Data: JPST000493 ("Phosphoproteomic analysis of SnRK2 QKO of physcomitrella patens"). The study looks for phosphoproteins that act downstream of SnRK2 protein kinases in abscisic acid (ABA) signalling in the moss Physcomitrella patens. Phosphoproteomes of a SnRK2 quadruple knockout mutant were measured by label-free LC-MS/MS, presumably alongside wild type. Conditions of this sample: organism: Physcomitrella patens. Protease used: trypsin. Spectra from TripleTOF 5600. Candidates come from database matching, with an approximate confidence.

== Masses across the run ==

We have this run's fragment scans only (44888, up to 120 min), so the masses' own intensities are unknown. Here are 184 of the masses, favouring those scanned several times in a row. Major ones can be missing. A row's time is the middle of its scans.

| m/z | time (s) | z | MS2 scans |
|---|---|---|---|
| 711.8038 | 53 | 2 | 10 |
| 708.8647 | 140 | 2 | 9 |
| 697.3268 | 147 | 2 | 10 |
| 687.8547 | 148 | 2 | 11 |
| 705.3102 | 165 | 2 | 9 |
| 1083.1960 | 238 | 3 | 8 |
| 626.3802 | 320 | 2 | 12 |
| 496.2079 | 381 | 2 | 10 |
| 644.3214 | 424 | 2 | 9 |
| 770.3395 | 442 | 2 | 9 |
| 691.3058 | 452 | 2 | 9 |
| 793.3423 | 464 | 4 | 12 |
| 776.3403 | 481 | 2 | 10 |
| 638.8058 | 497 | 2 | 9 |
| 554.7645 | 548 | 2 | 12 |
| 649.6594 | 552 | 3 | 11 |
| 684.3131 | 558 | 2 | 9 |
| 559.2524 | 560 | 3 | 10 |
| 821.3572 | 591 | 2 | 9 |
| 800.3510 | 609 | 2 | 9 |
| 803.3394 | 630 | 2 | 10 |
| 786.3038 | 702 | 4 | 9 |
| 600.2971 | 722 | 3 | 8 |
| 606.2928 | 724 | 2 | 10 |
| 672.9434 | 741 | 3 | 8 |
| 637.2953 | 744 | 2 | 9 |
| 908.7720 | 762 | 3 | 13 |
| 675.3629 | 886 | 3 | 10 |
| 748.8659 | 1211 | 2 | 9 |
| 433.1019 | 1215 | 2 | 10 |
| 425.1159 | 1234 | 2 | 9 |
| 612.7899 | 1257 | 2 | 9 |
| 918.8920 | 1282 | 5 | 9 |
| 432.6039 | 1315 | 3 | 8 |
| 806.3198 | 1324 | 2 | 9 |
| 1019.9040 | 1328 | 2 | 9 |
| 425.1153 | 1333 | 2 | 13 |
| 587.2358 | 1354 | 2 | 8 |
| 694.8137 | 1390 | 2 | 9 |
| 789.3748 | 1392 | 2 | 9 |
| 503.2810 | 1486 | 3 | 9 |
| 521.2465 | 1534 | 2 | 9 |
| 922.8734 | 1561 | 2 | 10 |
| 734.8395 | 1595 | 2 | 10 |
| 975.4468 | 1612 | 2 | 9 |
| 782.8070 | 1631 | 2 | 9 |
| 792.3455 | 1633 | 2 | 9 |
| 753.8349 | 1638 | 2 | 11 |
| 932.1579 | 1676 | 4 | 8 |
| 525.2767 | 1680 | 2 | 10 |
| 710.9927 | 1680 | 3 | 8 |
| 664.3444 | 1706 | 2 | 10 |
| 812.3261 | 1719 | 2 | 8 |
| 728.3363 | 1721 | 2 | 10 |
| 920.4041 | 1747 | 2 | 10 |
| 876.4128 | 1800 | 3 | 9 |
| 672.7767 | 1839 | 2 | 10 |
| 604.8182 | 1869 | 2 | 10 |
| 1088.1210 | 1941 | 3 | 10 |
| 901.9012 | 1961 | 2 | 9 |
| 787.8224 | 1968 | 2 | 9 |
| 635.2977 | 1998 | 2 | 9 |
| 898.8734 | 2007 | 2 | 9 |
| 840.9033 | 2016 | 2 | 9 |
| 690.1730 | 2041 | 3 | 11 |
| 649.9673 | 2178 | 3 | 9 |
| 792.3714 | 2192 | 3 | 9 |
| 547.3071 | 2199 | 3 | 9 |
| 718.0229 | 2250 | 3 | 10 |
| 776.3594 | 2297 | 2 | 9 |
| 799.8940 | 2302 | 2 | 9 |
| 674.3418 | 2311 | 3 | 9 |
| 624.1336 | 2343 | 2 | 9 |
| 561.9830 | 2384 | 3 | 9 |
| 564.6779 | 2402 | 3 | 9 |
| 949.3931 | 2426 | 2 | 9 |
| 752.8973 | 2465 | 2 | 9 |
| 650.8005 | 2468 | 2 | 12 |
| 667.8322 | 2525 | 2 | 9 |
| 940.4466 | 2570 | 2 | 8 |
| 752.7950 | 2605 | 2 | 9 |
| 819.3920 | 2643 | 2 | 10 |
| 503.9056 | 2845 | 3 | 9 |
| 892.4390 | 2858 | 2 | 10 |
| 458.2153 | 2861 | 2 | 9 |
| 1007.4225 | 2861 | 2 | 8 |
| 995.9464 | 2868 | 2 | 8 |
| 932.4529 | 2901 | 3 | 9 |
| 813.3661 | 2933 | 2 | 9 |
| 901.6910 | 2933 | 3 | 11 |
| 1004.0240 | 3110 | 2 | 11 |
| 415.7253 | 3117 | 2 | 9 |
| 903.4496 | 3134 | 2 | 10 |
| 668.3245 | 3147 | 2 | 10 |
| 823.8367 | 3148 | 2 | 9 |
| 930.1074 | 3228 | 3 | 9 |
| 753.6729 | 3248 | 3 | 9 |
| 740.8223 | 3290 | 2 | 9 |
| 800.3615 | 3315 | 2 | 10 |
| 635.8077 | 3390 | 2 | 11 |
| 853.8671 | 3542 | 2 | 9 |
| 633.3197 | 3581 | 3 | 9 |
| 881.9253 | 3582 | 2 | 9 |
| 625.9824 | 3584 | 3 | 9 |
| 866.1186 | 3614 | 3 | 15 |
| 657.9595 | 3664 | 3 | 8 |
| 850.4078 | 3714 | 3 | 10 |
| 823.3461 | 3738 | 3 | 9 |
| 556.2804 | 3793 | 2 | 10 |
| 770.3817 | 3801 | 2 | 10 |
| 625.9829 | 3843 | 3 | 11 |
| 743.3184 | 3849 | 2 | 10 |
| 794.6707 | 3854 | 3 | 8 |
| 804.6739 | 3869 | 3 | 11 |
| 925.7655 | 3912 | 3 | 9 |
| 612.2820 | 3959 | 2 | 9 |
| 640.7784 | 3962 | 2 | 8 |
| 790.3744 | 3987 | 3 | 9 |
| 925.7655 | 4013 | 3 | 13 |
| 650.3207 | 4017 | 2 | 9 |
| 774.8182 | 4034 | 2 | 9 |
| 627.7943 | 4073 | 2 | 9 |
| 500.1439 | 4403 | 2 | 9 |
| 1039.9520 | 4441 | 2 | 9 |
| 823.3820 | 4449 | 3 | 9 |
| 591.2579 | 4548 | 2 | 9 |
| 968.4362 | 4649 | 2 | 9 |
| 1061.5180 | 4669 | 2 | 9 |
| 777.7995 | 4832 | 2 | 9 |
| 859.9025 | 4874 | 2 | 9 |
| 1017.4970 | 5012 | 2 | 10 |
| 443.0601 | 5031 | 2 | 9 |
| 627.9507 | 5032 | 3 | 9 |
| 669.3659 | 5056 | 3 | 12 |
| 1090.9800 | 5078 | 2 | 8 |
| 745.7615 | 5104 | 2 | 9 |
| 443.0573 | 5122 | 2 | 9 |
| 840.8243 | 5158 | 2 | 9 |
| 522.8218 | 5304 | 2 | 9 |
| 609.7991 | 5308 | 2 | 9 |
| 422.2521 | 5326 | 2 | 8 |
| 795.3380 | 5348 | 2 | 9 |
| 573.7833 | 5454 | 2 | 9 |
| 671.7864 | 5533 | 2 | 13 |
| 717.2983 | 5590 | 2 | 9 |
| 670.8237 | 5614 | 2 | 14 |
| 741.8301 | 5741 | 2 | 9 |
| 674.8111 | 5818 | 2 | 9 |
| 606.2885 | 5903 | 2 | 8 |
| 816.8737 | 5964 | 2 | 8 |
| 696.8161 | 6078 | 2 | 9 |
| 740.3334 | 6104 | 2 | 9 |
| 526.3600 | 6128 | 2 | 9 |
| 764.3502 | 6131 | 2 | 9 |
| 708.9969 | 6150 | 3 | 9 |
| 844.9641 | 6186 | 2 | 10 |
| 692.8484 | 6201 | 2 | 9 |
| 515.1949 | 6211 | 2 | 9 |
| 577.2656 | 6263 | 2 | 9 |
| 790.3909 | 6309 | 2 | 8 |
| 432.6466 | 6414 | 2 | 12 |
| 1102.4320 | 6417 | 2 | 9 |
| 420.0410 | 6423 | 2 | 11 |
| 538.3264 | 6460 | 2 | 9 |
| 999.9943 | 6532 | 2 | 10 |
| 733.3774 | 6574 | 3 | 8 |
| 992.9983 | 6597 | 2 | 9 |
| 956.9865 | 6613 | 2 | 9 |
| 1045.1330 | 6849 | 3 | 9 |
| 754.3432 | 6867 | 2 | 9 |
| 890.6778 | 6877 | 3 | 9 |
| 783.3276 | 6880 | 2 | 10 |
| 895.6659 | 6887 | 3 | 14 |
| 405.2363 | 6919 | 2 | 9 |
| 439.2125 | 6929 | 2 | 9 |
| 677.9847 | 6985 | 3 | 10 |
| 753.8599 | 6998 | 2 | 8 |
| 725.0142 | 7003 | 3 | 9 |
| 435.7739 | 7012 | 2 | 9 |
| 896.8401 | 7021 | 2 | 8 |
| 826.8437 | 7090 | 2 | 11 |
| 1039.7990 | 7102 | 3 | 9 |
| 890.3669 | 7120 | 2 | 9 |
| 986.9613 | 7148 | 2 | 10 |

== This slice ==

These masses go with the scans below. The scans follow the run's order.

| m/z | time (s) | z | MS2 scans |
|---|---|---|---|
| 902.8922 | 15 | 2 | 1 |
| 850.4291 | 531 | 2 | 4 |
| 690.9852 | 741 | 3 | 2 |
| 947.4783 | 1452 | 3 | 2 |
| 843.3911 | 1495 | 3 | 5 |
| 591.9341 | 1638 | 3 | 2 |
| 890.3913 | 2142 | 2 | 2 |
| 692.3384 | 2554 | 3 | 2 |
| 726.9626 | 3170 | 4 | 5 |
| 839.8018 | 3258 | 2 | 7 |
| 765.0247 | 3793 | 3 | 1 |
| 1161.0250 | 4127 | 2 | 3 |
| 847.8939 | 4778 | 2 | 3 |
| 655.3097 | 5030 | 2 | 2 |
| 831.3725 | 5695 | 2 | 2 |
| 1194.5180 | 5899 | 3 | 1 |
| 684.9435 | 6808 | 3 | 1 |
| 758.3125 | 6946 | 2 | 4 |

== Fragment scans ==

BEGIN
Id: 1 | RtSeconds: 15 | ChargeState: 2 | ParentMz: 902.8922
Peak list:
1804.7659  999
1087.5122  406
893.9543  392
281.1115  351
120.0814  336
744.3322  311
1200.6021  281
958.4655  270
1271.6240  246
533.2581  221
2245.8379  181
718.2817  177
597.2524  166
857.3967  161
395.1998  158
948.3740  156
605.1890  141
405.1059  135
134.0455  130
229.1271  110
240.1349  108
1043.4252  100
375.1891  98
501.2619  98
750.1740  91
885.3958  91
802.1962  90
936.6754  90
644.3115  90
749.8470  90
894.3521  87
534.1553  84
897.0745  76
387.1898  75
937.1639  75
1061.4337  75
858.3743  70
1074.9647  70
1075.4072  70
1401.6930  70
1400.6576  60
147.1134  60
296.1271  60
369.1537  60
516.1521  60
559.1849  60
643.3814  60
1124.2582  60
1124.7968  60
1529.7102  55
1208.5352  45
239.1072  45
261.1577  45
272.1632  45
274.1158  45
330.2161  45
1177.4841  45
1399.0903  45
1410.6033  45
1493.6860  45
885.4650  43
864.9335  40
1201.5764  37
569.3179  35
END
Best candidate: C(+57.02)DEEALETLFSDYGR
Probability: 99%
Fragment matches:
395.1998	y3
597.2524	y5
744.3322	y6
958.4655	y8
1087.5122	y9
1200.6021	y10
1271.6240	y11
1400.6576	y12
1529.7102	y13
405.1059	b3
534.1553	b4
605.1890	b5
718.2817	b6
948.3740	b8
1061.4337	b9
1208.5352	b10
1043.4252	b9-H2O
1804.7659	p
120.0814	immonium F

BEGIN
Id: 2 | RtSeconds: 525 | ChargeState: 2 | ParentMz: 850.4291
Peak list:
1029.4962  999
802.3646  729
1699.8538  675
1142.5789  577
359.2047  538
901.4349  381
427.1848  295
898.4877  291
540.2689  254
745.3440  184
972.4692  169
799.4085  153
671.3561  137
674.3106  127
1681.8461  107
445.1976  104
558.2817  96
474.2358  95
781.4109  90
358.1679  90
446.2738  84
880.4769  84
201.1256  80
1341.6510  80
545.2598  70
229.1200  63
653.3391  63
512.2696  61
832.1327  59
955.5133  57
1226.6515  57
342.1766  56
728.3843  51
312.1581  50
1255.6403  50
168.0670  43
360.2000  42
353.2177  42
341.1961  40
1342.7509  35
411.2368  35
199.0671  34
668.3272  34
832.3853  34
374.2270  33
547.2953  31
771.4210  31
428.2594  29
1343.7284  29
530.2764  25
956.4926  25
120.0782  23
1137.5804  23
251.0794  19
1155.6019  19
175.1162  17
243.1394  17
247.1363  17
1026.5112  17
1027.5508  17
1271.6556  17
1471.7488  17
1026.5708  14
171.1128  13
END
Best candidate: DIESILGAVGAEADPSR
Probability: 99%
Fragment matches:
175.1162	y1
359.2047	y3
474.2358	y4
545.2598	y5
674.3106	y6
745.3440	y7
802.3646	y8
901.4349	y9
972.4692	y10
1029.4962	y11
1142.5789	y12
1255.6403	y13
1471.7488	y15
229.1200	b2
358.1679	b3
445.1976	b4
558.2817	b5
671.3561	b6
728.3843	b7
799.4085	b8
898.4877	b9
955.5133	b10
1155.6019	b12
1341.6510	b14
341.1961	y3-H2O
342.1766	y3-NH3
427.1848	b4-H2O
540.2689	b5-H2O
653.3391	b6-H2O
781.4109	b8-H2O
880.4769	b9-H2O
1137.5804	b12-H2O
201.1256	a2
771.4210	a8
1699.8538	p
171.1128	int(LG)

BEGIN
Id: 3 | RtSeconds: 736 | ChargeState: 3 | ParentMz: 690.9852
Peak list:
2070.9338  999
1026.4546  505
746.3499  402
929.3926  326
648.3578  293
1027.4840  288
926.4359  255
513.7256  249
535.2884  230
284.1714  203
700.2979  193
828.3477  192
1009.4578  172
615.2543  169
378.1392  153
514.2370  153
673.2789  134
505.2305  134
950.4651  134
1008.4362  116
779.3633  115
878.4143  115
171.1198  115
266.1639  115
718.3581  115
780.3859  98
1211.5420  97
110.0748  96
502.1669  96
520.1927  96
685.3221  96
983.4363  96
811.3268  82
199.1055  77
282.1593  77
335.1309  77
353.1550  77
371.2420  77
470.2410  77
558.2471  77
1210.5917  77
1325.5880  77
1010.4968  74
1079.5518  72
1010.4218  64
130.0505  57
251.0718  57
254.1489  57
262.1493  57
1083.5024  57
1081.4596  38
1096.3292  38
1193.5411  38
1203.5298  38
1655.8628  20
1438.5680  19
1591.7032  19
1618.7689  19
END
Best candidate: IPS(+79.97)PSALPTTPTQDDADHK
Probability: 95%
Fragment matches:
284.1714	y2
470.2410	y4
700.2979	y6
828.3477	y7
929.3926	y8
1026.4546	y9
513.7256	y9++
1325.5880	y12
378.1392	b3
746.3499	b7
811.3268	y7-NH3
1008.4362	y9-H2O
535.2884	b6-H3PO4
615.2543	b6-H2O
926.4359	b9-H2O
1027.4840	b10-H2O
718.3581	a7
685.3221	p-NH3+++
2070.9338	p
199.1055	int(PT)

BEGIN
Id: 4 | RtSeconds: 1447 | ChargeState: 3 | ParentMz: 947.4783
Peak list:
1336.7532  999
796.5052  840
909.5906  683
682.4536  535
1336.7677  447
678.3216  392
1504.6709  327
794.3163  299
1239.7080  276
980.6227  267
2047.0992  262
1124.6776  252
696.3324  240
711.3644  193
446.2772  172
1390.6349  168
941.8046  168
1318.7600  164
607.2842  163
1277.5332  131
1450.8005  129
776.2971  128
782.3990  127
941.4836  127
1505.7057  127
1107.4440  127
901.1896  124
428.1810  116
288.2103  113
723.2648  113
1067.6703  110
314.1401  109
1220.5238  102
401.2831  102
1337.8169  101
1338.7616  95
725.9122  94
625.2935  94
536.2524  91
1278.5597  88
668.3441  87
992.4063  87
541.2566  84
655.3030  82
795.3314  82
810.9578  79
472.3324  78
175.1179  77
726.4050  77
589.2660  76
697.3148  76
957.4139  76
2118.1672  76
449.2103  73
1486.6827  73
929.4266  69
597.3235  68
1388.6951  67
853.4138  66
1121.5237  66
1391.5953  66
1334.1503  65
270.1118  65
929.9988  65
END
Best candidate: AASS(+79.97)PASAAPTDLGLNPDGSAINPIALIR
Probability: 70%
Competing matches: AAS(+79.97)SPASAAPTDLGLNPDGSAINPIALIR (15%); AASSPAS(+79.97)AAPTDLGLNPDGSAINPIALIR (10%)
The peaks do not settle the modification site.
Fragment matches, assuming the first:
175.1179	y1
401.2831	y3
472.3324	y4
682.4536	y6
796.5052	y7
909.5906	y8
980.6227	y9
1067.6703	y10
1124.6776	y11
1239.7080	y12
1336.7532	y13
1450.8005	y14
725.9122	y14++
810.9578	y16++
2047.0992	y20
2118.1672	y21
723.2648	b8
794.3163	b9
992.4063	b11
1107.4440	b12
1220.5238	b13
1277.5332	b14
1390.6349	b15
1504.6709	b16
1318.7600	y13-H2O
625.2935	b8-H3PO4
696.3324	b9-H3PO4
776.2971	b9-H2O
1486.6827	b16-H2O
941.4836	p-H2O+++
941.8046	p-NH3+++
428.1810	int(PDGSA)
597.3235	int(PTDLGL)

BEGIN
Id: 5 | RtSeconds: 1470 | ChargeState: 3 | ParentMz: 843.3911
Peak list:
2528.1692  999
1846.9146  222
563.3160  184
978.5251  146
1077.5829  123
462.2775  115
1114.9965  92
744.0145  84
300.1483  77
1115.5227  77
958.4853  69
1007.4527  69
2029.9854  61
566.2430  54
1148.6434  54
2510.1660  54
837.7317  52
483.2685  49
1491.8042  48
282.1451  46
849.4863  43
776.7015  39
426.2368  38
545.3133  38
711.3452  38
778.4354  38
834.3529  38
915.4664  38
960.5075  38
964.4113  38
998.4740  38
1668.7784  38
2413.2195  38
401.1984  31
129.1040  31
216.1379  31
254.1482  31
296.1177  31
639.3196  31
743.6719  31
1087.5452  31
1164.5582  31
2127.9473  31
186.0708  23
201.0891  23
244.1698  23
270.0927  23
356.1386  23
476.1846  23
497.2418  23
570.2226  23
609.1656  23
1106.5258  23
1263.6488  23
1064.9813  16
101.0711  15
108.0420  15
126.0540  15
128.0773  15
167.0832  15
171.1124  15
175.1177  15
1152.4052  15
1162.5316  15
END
Best candidate: EAVTNS(+79.97)PEEGTANAVEASKPFTAK
Probability: 98%
Fragment matches:
563.3160	y5
778.4354	y7
849.4863	y8
978.5251	y9
1077.5829	y10
1148.6434	y11
1491.8042	y15
1846.9146	y18
1007.4527	y19++
2127.9473	y20
1114.9965	y21++
743.6719	y21+++
1164.5582	y22++
201.0891	b2
401.1984	b4
545.3133	y5-H2O
960.5075	y9-H2O
915.4664	y18-NH3++
958.4853	y19-H3PO4++
998.4740	y19-H2O++
2029.9854	y20-H3PO4
282.1451	b3-H2O
497.2418	b5-H2O

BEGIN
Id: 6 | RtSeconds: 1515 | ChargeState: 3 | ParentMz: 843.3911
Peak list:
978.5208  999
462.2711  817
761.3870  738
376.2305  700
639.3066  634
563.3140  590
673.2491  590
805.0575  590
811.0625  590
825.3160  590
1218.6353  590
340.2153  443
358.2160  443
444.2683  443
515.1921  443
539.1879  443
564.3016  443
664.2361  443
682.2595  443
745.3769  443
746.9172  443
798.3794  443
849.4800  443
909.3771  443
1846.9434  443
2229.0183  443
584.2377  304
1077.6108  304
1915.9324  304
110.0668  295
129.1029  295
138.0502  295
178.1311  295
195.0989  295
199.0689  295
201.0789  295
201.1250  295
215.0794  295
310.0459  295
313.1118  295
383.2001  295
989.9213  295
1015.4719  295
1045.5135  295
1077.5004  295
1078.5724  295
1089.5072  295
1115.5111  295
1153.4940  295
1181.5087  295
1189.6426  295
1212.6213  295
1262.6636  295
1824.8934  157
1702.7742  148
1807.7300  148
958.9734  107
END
The same precursor as scan 5. Shared peaks include scan 5's y5, y8, y9 and y18.
Best candidate: EAVTNS(+79.97)PEEGTANAVEASKPFTAK
Probability: 60%
Competing matches: EAVT(+79.97)NSPEEGTANAVEASKPFTAK (25%)
The peaks do not settle the modification site.
Fragment matches, assuming the first:
563.3140	y5
849.4800	y8
978.5208	y9
1077.6108	y10
1262.6636	y12
1846.9434	y18
2229.0183	y21
129.1029	y1-H2O
201.1250	y2-NH3
1915.9324	y19-H3PO4
383.2001	b4-H2O
664.2361	b6-H2O

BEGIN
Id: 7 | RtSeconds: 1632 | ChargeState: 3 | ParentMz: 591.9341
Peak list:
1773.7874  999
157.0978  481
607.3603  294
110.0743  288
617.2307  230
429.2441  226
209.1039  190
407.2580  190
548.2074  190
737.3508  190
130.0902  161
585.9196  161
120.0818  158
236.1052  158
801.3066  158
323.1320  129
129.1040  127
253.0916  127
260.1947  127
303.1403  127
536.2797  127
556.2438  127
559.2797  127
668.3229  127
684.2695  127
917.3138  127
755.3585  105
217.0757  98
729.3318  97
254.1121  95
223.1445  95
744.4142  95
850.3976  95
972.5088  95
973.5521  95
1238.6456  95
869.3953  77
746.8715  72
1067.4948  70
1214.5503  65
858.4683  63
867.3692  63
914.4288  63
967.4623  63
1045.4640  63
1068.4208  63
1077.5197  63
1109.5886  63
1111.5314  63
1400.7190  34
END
Best candidate: S(+79.97)PSSPEHDLHAEFLK
Probability: 90%
Fragment matches:
260.1947	y2
407.2580	y3
744.4142	y6
429.2441	y7++
972.5088	y8
1109.5886	y9
668.3229	y11++
755.3585	y13++
917.3138	b8
684.2695	b12++
746.8715	y13-NH3++
254.1121	b3-H3PO4
559.2797	p-H3PO4+++
585.9196	p-H2O+++
729.3318	int(PEHDLH)
120.0818	immonium F

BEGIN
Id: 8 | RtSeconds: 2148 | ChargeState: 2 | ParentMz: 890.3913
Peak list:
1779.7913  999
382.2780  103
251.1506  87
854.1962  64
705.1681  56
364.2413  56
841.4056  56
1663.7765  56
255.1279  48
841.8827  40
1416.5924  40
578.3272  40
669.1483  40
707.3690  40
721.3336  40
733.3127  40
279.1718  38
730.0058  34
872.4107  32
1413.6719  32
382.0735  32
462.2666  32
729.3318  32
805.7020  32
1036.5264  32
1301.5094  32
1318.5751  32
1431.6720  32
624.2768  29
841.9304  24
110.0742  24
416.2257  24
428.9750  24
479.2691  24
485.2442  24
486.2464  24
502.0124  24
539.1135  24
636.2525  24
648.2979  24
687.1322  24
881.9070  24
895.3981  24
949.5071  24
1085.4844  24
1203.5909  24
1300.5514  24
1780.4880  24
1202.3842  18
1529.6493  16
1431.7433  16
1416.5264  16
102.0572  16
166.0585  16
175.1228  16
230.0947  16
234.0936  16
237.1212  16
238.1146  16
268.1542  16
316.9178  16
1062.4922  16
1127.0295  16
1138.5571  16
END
Best candidate: LHIDVEEISS(+79.97)TGEDR
Probability: 65%
Competing matches: LHIDVEEISST(+79.97)GEDR (30%)
The peaks do not settle the modification site.
Fragment matches, assuming the first:
1301.5094	y11
1416.5264	y12
1529.6493	y13
251.1506	b2
364.2413	b3
479.2691	b4
578.3272	b5
707.3690	b6
949.5071	b8
1036.5264	b9
733.3127	y7-H3PO4
1318.5751	y12-H3PO4
1431.6720	y13-H3PO4
841.4056	p-H3PO4++
110.0742	immonium H

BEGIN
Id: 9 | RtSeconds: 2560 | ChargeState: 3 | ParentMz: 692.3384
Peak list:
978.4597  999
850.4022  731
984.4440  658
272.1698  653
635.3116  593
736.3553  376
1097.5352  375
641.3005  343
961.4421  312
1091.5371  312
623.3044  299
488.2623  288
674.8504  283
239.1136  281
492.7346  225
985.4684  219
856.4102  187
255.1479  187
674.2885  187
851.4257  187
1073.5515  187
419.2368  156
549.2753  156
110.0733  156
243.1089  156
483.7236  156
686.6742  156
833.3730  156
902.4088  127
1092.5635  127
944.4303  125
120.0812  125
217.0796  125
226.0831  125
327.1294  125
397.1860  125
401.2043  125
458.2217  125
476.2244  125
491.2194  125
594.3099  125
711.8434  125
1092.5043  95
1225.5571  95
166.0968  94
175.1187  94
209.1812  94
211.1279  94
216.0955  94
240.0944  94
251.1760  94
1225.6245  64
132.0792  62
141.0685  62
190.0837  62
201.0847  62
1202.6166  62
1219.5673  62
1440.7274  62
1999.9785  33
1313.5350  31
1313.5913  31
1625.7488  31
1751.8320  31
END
Best candidate: HTPGTFTNQLQNTFSEPR
Probability: 99%
Fragment matches:
175.1187	y1
272.1698	y2
635.3116	y5
736.3553	y6
850.4022	y7
978.4597	y8
1091.5371	y9
239.1136	b2
641.3005	b6
984.4440	b9
492.7346	b9++
1097.5352	b10
549.2753	b10++
902.4088	b16++
255.1479	y2-NH3
833.3730	y7-NH3
961.4421	y8-NH3
1073.5515	y9-H2O
476.2244	b5-H2O
623.3044	b6-H2O
483.7236	b9-H2O++
711.8434	b13-H2O++
216.0955	int(TN)
217.0796	int(SE)
243.1089	int(NQ)
491.2194	int(FTNQ)
110.0733	immonium H
120.0812	immonium F

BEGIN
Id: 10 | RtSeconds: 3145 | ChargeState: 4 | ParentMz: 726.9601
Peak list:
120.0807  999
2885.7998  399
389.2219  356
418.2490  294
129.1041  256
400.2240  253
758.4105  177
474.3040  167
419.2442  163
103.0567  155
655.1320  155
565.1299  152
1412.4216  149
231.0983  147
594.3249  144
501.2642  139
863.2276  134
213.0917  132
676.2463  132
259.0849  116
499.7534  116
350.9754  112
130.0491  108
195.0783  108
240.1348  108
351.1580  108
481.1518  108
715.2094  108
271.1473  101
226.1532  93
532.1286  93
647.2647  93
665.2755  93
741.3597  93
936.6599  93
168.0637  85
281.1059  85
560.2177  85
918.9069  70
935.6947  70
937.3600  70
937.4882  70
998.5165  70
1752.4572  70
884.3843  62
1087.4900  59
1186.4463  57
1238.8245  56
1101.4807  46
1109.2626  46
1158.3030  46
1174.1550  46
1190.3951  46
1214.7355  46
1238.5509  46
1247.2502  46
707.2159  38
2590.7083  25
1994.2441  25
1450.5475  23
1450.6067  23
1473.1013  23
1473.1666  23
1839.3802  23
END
Best candidate: no peptide assigned

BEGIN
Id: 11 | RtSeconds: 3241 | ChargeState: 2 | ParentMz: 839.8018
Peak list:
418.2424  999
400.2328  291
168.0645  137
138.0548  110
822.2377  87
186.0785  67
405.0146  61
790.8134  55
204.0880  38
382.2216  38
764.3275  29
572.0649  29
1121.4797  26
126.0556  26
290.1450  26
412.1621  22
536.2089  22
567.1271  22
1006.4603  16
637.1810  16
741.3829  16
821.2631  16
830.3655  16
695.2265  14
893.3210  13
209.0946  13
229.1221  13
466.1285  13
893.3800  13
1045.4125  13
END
Best candidate: M(+15.99)GGS(+79.97)EDLEEVMDDR
Probability: 90%
Fragment matches:
290.1450	y2
536.2089	y4
764.3275	y6
893.3800	y7
1006.4603	y8
1121.4797	y9
1045.4125	b10-H3PO4
790.8134	p-H3PO4++

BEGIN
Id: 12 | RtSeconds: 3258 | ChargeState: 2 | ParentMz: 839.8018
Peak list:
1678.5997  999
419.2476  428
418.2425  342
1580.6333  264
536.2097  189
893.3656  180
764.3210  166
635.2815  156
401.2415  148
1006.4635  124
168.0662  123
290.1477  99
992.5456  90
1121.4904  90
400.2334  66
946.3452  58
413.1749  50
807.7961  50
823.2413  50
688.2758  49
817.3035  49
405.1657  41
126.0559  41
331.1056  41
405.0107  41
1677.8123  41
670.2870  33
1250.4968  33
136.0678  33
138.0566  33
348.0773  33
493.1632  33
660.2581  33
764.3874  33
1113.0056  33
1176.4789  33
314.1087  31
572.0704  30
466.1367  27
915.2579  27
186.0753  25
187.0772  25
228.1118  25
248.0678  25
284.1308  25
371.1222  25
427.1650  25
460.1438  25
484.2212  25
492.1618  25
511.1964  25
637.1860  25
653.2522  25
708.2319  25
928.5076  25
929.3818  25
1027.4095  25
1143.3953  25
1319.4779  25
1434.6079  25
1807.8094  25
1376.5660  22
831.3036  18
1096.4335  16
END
Same precursor as scan 11 and at about the same time. Recurring here: that scan's y2, y4, y6, y7, y8 and y9.
Best candidate: M(+15.99)GGS(+79.97)EDLEEVMDDR
Probability: 99%
Fragment matches:
290.1477	y2
405.1657	y3
536.2097	y4
635.2815	y5
764.3210	y6
893.3656	y7
1006.4635	y8
1121.4904	y9
1250.4968	y10
1143.3953	b10
1376.5660	y12-H3PO4
331.1056	b4-H3PO4
460.1438	b5-H3PO4
817.3035	b8-H3PO4
946.3452	b9-H3PO4
831.3036	p-NH3++
1678.5997	p

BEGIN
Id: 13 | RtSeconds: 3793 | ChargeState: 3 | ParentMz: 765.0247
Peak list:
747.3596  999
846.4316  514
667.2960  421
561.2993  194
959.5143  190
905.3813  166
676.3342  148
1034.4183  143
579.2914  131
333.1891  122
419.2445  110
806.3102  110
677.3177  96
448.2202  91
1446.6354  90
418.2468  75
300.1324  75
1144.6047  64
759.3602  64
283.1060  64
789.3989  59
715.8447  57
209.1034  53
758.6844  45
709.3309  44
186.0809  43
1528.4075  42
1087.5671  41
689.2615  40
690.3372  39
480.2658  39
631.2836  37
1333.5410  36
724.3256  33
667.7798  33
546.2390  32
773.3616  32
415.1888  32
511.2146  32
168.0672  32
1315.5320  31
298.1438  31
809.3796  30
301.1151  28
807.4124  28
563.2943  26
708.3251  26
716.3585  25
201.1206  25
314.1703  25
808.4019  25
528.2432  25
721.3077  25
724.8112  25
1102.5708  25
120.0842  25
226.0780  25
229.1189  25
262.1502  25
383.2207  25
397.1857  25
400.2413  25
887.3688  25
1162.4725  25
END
Best candidate: HATTS(+79.97)VEVENGQLVADLDASR at M+1
Probability: 50%
Competing matches: HATT(+79.97)SVEVENGQLVADLDASR at M+1 (25%); HAT(+79.97)TSVEVENGQLVADLDASR at M+1 (25%)
The peaks do not settle the modification site.
Fragment matches, assuming the first:
262.1502	y2
333.1891	y3
448.2202	y4
561.2993	y5
676.3342	y6
747.3596	y7
846.4316	y8
959.5143	y9
480.2658	y9++
1087.5671	y10
1144.6047	y11
808.4019	y15++
209.1034	b2
806.3102	b7
905.3813	b8
1034.4183	b9
1333.5410	b12
1446.6354	b13
773.3616	b14++
579.2914	b6-H3PO4
708.3251	b7-H3PO4
807.4124	b8-H3PO4
887.3688	b8-H2O
1315.5320	b12-H2O
758.6844	p-H2O+++
229.1189	int(VE)
283.1060	int(ENG-H2O)
300.1324	int(NGQ)
301.1151	int(ENG)
709.3309	b7-H3PO4 iso1

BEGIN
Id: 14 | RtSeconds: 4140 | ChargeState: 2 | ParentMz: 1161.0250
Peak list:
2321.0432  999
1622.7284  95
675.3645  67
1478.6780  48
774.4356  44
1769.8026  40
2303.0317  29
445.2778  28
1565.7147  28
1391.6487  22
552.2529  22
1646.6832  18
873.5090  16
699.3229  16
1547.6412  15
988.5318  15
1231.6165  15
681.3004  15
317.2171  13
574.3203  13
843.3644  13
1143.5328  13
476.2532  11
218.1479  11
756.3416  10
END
Best candidate: VFSSMFGSSC(+57.02)NEDVVTEQVAK
Probability: 99%
Fragment matches:
218.1479	y2
317.2171	y3
445.2778	y4
574.3203	y5
675.3645	y6
774.4356	y7
873.5090	y8
988.5318	y9
1231.6165	y11
1391.6487	y12
1478.6780	y13
1565.7147	y14
1622.7284	y15
1769.8026	y16
552.2529	b5
699.3229	b6
756.3416	b7
843.3644	b8
1646.6832	b15
681.3004	b6-H2O
2321.0432	p

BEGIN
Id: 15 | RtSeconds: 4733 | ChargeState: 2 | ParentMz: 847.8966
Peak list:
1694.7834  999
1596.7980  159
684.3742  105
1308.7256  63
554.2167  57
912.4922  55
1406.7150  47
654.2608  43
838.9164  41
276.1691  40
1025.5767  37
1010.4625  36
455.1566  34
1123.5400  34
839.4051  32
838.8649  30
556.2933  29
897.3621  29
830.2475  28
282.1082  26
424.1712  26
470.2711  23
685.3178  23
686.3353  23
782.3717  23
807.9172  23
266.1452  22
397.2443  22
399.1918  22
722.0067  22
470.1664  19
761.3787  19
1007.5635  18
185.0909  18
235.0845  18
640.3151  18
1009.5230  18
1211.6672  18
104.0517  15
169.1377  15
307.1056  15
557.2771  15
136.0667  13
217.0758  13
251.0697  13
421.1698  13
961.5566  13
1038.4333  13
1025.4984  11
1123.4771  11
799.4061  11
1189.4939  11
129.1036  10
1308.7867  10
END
Best candidate: (+42.01)-MDPSVLLDKPNS(+79.97)TR
Probability: 95%
Fragment matches:
276.1691	y2
654.2608	y5
1010.4625	y8
1123.5400	y9
1406.7150	y12
761.3787	y13++
685.3178	b6
556.2933	y5-H3PO4
684.3742	y6-H3PO4
799.4061	y7-H3PO4
912.4922	y8-H3PO4
1025.5767	y9-H3PO4
1211.6672	y11-H3PO4
1308.7256	y12-H3PO4
455.1566	b4-H2O
1694.7834	p
397.2443	int(PSVL)
104.0517	immonium M

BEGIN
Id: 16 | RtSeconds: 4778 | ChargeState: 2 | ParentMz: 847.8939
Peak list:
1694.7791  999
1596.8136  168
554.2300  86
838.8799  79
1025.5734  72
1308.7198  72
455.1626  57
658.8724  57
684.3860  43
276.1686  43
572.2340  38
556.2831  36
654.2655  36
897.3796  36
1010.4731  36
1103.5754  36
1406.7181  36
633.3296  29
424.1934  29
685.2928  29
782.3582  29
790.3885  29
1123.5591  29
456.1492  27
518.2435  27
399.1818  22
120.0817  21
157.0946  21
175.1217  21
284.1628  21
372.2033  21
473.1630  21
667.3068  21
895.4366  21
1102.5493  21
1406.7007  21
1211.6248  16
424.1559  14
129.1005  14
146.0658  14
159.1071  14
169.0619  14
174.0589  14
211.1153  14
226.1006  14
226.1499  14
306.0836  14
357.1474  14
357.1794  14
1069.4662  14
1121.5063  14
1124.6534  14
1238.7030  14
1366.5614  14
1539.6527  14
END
The same precursor as scan 15. Recurring here: scan 15's y2, y5, y8, y9 and y12.
Best candidate: (+42.01)-MDPSVLLDKPNS(+79.97)TR
Probability: 95%
Fragment matches:
175.1217	y1
276.1686	y2
654.2655	y5
782.3582	y6
897.3796	y7
1010.4731	y8
1123.5591	y9
1406.7007	y12
174.0589	b1
473.1630	b4
572.2340	b5
556.2831	y5-H3PO4
684.3860	y6-H3PO4
1025.5734	y9-H3PO4
1124.6534	y10-H3PO4
1308.7198	y12-H3PO4
455.1626	b4-H2O
554.2300	b5-H2O
667.3068	b6-H2O
895.4366	b8-H2O
146.0658	a1
838.8799	p-H2O++
1694.7791	p
284.1628	int(PSV)

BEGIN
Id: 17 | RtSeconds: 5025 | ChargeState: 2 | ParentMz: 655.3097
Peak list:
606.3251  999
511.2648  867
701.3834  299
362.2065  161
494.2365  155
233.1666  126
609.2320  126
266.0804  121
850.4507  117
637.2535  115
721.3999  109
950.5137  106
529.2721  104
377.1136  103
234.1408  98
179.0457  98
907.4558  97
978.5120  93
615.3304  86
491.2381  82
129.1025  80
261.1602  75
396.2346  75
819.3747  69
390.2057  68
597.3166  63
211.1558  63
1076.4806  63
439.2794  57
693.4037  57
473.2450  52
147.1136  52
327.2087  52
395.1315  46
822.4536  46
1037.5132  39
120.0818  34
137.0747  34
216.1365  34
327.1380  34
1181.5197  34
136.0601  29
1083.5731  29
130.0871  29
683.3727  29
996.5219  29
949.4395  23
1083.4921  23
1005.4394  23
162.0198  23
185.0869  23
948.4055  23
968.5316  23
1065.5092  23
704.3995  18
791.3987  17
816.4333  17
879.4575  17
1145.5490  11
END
Best candidate: RVAS(+79.97)DPLEGASK
Probability: 99%
Fragment matches:
147.1136	y1
234.1408	y2
362.2065	y4
491.2381	y5
701.3834	y7
327.2087	b3
609.2320	b5
819.3747	b7
948.4055	b8
1005.4394	b9
1076.4806	b10
129.1025	y1-H2O
130.0871	y1-NH3
216.1365	y2-H2O
683.3727	y7-H2O
396.2346	b4-H3PO4
511.2648	b5-H3PO4
721.3999	b7-H3PO4
850.4507	b8-H3PO4
907.4558	b9-H3PO4
978.5120	b10-H3PO4
606.3251	p-H3PO4++

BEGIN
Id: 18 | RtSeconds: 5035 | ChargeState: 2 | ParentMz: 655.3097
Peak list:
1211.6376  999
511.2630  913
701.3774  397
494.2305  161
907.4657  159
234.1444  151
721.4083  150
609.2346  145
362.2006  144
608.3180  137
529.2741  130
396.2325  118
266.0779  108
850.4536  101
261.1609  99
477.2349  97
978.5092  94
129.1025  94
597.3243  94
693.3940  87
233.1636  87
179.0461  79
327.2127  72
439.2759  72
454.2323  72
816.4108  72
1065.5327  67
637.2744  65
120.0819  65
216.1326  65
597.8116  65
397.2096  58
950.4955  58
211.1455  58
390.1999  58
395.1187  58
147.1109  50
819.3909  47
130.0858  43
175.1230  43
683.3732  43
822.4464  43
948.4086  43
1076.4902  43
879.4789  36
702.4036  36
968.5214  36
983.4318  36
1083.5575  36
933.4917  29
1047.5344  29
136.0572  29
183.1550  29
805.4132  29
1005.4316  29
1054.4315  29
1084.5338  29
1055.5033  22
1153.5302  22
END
The same precursor as scan 17 and at about the same time. Recurring here: that scan's b7, b8, b9, b10, y1, y2, y4 and y7.
Best candidate: RVAS(+79.97)DPLEGASK
Probability: 99%
Fragment matches:
147.1109	y1
234.1444	y2
362.2006	y4
701.3774	y7
816.4108	y8
1054.4315	y10
1153.5302	y11
327.2127	b3
609.2346	b5
819.3909	b7
948.4086	b8
1005.4316	b9
1076.4902	b10
129.1025	y1-H2O
130.0858	y1-NH3
216.1326	y2-H2O
683.3732	y7-H2O
396.2325	b4-H3PO4
511.2630	b5-H3PO4
608.3180	b6-H3PO4
721.4083	b7-H3PO4
850.4536	b8-H3PO4
907.4657	b9-H3PO4
454.2323	b9-H3PO4++
978.5092	b10-H3PO4
1065.5327	b11-H3PO4

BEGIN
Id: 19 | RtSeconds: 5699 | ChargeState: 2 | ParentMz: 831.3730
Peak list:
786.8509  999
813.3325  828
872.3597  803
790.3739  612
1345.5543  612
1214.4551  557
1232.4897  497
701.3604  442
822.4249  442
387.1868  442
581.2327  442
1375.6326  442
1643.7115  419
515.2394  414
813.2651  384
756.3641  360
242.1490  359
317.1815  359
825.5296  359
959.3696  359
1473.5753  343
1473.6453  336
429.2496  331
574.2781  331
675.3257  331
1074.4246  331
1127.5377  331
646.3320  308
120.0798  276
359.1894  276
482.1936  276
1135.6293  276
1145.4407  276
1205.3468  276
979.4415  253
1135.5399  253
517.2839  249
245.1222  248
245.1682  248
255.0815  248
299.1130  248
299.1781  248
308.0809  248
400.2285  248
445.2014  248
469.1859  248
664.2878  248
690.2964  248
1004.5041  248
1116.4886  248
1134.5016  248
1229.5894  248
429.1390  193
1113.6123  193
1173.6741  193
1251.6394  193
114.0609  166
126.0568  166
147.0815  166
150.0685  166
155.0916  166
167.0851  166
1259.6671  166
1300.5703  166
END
Best candidate: VGSNSFS(+79.97)LSDASLQVA
Probability: 80%
Competing matches: VGSNSFSLS(+79.97)DASLQVA (15%)
The peaks do not settle the modification site.
Fragment matches, assuming the first:
317.1815	y3
445.2014	b5
872.3597	b8
959.3696	b9
1074.4246	b10
1145.4407	b11
1232.4897	b12
1345.5543	b13
1473.6453	b14
1134.5016	b12-H3PO4
1214.4551	b12-H2O
1375.6326	b14-H3PO4
387.1868	int(LSDA)
120.0798	immonium F

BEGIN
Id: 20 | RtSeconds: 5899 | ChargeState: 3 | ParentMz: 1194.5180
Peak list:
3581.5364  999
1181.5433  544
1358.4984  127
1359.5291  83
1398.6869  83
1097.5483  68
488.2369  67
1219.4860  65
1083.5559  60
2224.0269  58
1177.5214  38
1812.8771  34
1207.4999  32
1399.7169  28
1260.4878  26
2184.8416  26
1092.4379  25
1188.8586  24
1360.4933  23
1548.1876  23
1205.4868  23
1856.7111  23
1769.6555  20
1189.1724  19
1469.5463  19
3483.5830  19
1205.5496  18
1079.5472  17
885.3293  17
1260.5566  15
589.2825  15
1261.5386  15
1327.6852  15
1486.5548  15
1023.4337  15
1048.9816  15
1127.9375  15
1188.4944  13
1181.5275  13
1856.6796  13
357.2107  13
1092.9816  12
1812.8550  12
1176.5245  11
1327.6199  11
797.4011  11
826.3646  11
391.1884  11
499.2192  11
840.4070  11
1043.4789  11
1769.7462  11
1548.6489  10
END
Best candidate: VGTVKPNTAQSEDAPTESPDAQPSSS(+79.97)ESDTPKDE
Probability: 25%
Competing matches: VGTVKPNTAQSEDAPTESPDAQPSSSES(+79.97)DTPKDE (25%); VGTVKPNTAQSEDAPTESPDAQPSS(+79.97)SESDTPKDE (20%); VGTVKPNTAQSEDAPTESPDAQPS(+79.97)SSESDTPKDE (15%)
The peaks do not settle the modification site.
Fragment matches, assuming the first:
391.1884	y3
488.2369	y4
589.2825	y5
1358.4984	y12
1486.5548	y13
1769.6555	y16
885.3293	y16++
1856.7111	y17
1092.4379	y20++
1127.9375	y21++
357.2107	b4
1398.6869	b14
1812.8550	b18
2224.0269	b22
1469.5463	y13-NH3
1188.4944	p-H2O+++
1188.8586	p-NH3+++
3581.5364	p

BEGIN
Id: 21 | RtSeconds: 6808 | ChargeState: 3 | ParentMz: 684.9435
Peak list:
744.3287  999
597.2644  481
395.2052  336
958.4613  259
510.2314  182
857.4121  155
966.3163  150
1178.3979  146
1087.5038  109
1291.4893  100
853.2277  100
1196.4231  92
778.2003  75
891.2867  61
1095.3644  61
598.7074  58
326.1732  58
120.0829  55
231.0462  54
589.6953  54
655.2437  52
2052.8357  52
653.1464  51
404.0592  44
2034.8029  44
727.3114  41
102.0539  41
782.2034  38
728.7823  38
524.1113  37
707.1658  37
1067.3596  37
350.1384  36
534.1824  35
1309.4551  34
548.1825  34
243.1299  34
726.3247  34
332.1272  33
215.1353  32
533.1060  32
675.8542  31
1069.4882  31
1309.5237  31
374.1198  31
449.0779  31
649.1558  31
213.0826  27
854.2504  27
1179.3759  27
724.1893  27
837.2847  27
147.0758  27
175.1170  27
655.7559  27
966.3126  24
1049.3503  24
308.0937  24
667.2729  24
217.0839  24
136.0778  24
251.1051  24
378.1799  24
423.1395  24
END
Compared with scan 1, the neutral mass is about 248.04 Da heavier. Recurring here: that scan's y3, y5, y6, y8 and y9. Shifted by that mass: that scan's b3 to 653.1464, b4 to 782.2034, b5 to 853.2277, b6 to 966.3163, b8 to 1196.4231.
Best candidate: C(+305.07)DEEALETLFSDYGR
Probability: 85%
Fragment matches:
175.1170	y1
395.2052	y3
510.2314	y4
597.2644	y5
744.3287	y6
857.4121	y7
958.4613	y8
1087.5038	y9
524.1113	b2
653.1464	b3
782.2034	b4
853.2277	b5
966.3163	b6
1095.3644	b7
1196.4231	b8
378.1799	y3-NH3
726.3247	y6-H2O
727.3114	y6-NH3
1069.4882	y9-H2O
1178.3979	b8-H2O
1291.4893	b9-H2O
1067.3596	a7
374.1198	int(DEE)
102.0539	immonium E
120.0829	immonium F
136.0778	immonium Y

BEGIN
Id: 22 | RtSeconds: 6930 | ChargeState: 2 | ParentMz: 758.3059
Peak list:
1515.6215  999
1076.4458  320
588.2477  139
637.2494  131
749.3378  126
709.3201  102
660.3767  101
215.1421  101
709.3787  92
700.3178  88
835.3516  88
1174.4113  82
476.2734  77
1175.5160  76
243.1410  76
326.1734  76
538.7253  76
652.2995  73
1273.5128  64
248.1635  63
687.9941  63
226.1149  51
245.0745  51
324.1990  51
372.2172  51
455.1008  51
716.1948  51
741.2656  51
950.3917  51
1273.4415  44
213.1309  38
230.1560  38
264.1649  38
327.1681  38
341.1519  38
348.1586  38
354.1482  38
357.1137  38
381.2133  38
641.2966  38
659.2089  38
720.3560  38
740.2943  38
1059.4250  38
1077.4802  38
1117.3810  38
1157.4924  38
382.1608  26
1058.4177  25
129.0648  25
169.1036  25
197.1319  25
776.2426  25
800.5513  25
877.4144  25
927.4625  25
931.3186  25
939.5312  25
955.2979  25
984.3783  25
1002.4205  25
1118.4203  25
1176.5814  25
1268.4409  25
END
Best candidate: EIVGS(+79.97)DDDEDLTK
Probability: 99%
Fragment matches:
248.1635	y2
476.2734	y4
835.3516	y7
950.3917	y8
1117.3810	y9
1174.4113	y10
637.2494	y11++
1268.4409	b11
1076.4458	y10-H3PO4
538.7253	y10-H3PO4++
1175.5160	y11-H3PO4
588.2477	y11-H3PO4++
381.2133	b4-H2O
215.1421	a2
709.3201	p-H3PO4++

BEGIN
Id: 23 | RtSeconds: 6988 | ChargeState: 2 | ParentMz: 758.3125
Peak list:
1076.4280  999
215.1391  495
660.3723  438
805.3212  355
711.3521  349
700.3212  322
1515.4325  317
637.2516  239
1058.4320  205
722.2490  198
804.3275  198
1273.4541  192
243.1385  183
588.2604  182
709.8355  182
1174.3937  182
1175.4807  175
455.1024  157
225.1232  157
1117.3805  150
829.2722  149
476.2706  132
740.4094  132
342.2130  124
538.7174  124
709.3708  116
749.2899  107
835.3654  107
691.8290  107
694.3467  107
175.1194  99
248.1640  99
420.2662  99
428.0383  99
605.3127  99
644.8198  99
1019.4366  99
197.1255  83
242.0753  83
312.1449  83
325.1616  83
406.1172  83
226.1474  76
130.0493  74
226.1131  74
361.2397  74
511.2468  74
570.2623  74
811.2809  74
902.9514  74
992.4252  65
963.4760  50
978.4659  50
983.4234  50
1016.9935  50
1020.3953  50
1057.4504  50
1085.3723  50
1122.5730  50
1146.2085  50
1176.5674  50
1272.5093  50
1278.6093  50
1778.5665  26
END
The same precursor as scan 22. The peaks in common include that scan's y2, y4, y7, y9, y10 and y11++.
Best candidate: EIVGS(+79.97)DDDEDLTK
Probability: 90%
Fragment matches:
248.1640	y2
361.2397	y3
476.2706	y4
605.3127	y5
835.3654	y7
1117.3805	y9
1174.3937	y10
637.2516	y11++
243.1385	b2
1019.4366	y9-H3PO4
1076.4280	y10-H3PO4
538.7174	y10-H3PO4++
588.2604	y11-H3PO4++
225.1232	b2-H2O
215.1391	a2
749.2899	p-H2O++

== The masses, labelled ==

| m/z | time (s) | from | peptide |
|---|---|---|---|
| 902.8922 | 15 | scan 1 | C(+57.02)DEEALETLFSDYGR |
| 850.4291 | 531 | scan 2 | DIESILGAVGAEADPSR |
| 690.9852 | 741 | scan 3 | IPS(+79.97)PSALPTTPTQDDADHK |
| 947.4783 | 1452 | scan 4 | AASS(+79.97)PASAAPTDLGLNPDGSAINPIALIR (site uncertain) |
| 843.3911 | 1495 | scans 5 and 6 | EAVTNS(+79.97)PEEGTANAVEASKPFTAK |
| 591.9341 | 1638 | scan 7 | S(+79.97)PSSPEHDLHAEFLK |
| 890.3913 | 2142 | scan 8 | LHIDVEEISS(+79.97)TGEDR (site uncertain) |
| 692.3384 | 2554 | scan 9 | HTPGTFTNQLQNTFSEPR |
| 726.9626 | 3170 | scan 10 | not assigned |
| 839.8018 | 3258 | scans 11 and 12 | M(+15.99)GGS(+79.97)EDLEEVMDDR |
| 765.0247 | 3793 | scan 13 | HATTS(+79.97)VEVENGQLVADLDASR at M+1 (site uncertain) |
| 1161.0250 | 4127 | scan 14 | VFSSMFGSSC(+57.02)NEDVVTEQVAK |
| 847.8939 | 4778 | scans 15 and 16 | (+42.01)-MDPSVLLDKPNS(+79.97)TR |
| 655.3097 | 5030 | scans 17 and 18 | RVAS(+79.97)DPLEGASK |
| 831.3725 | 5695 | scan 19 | VGSNSFS(+79.97)LSDASLQVA (site uncertain) |
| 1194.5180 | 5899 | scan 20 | VGTVKPNTAQSEDAPTESPDAQPSSS(+79.97)ESDTPKDE (site uncertain) |
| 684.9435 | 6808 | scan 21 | C(+305.07)DEEALETLFSDYGR |
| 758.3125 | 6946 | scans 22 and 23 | EIVGS(+79.97)DDDEDLTK |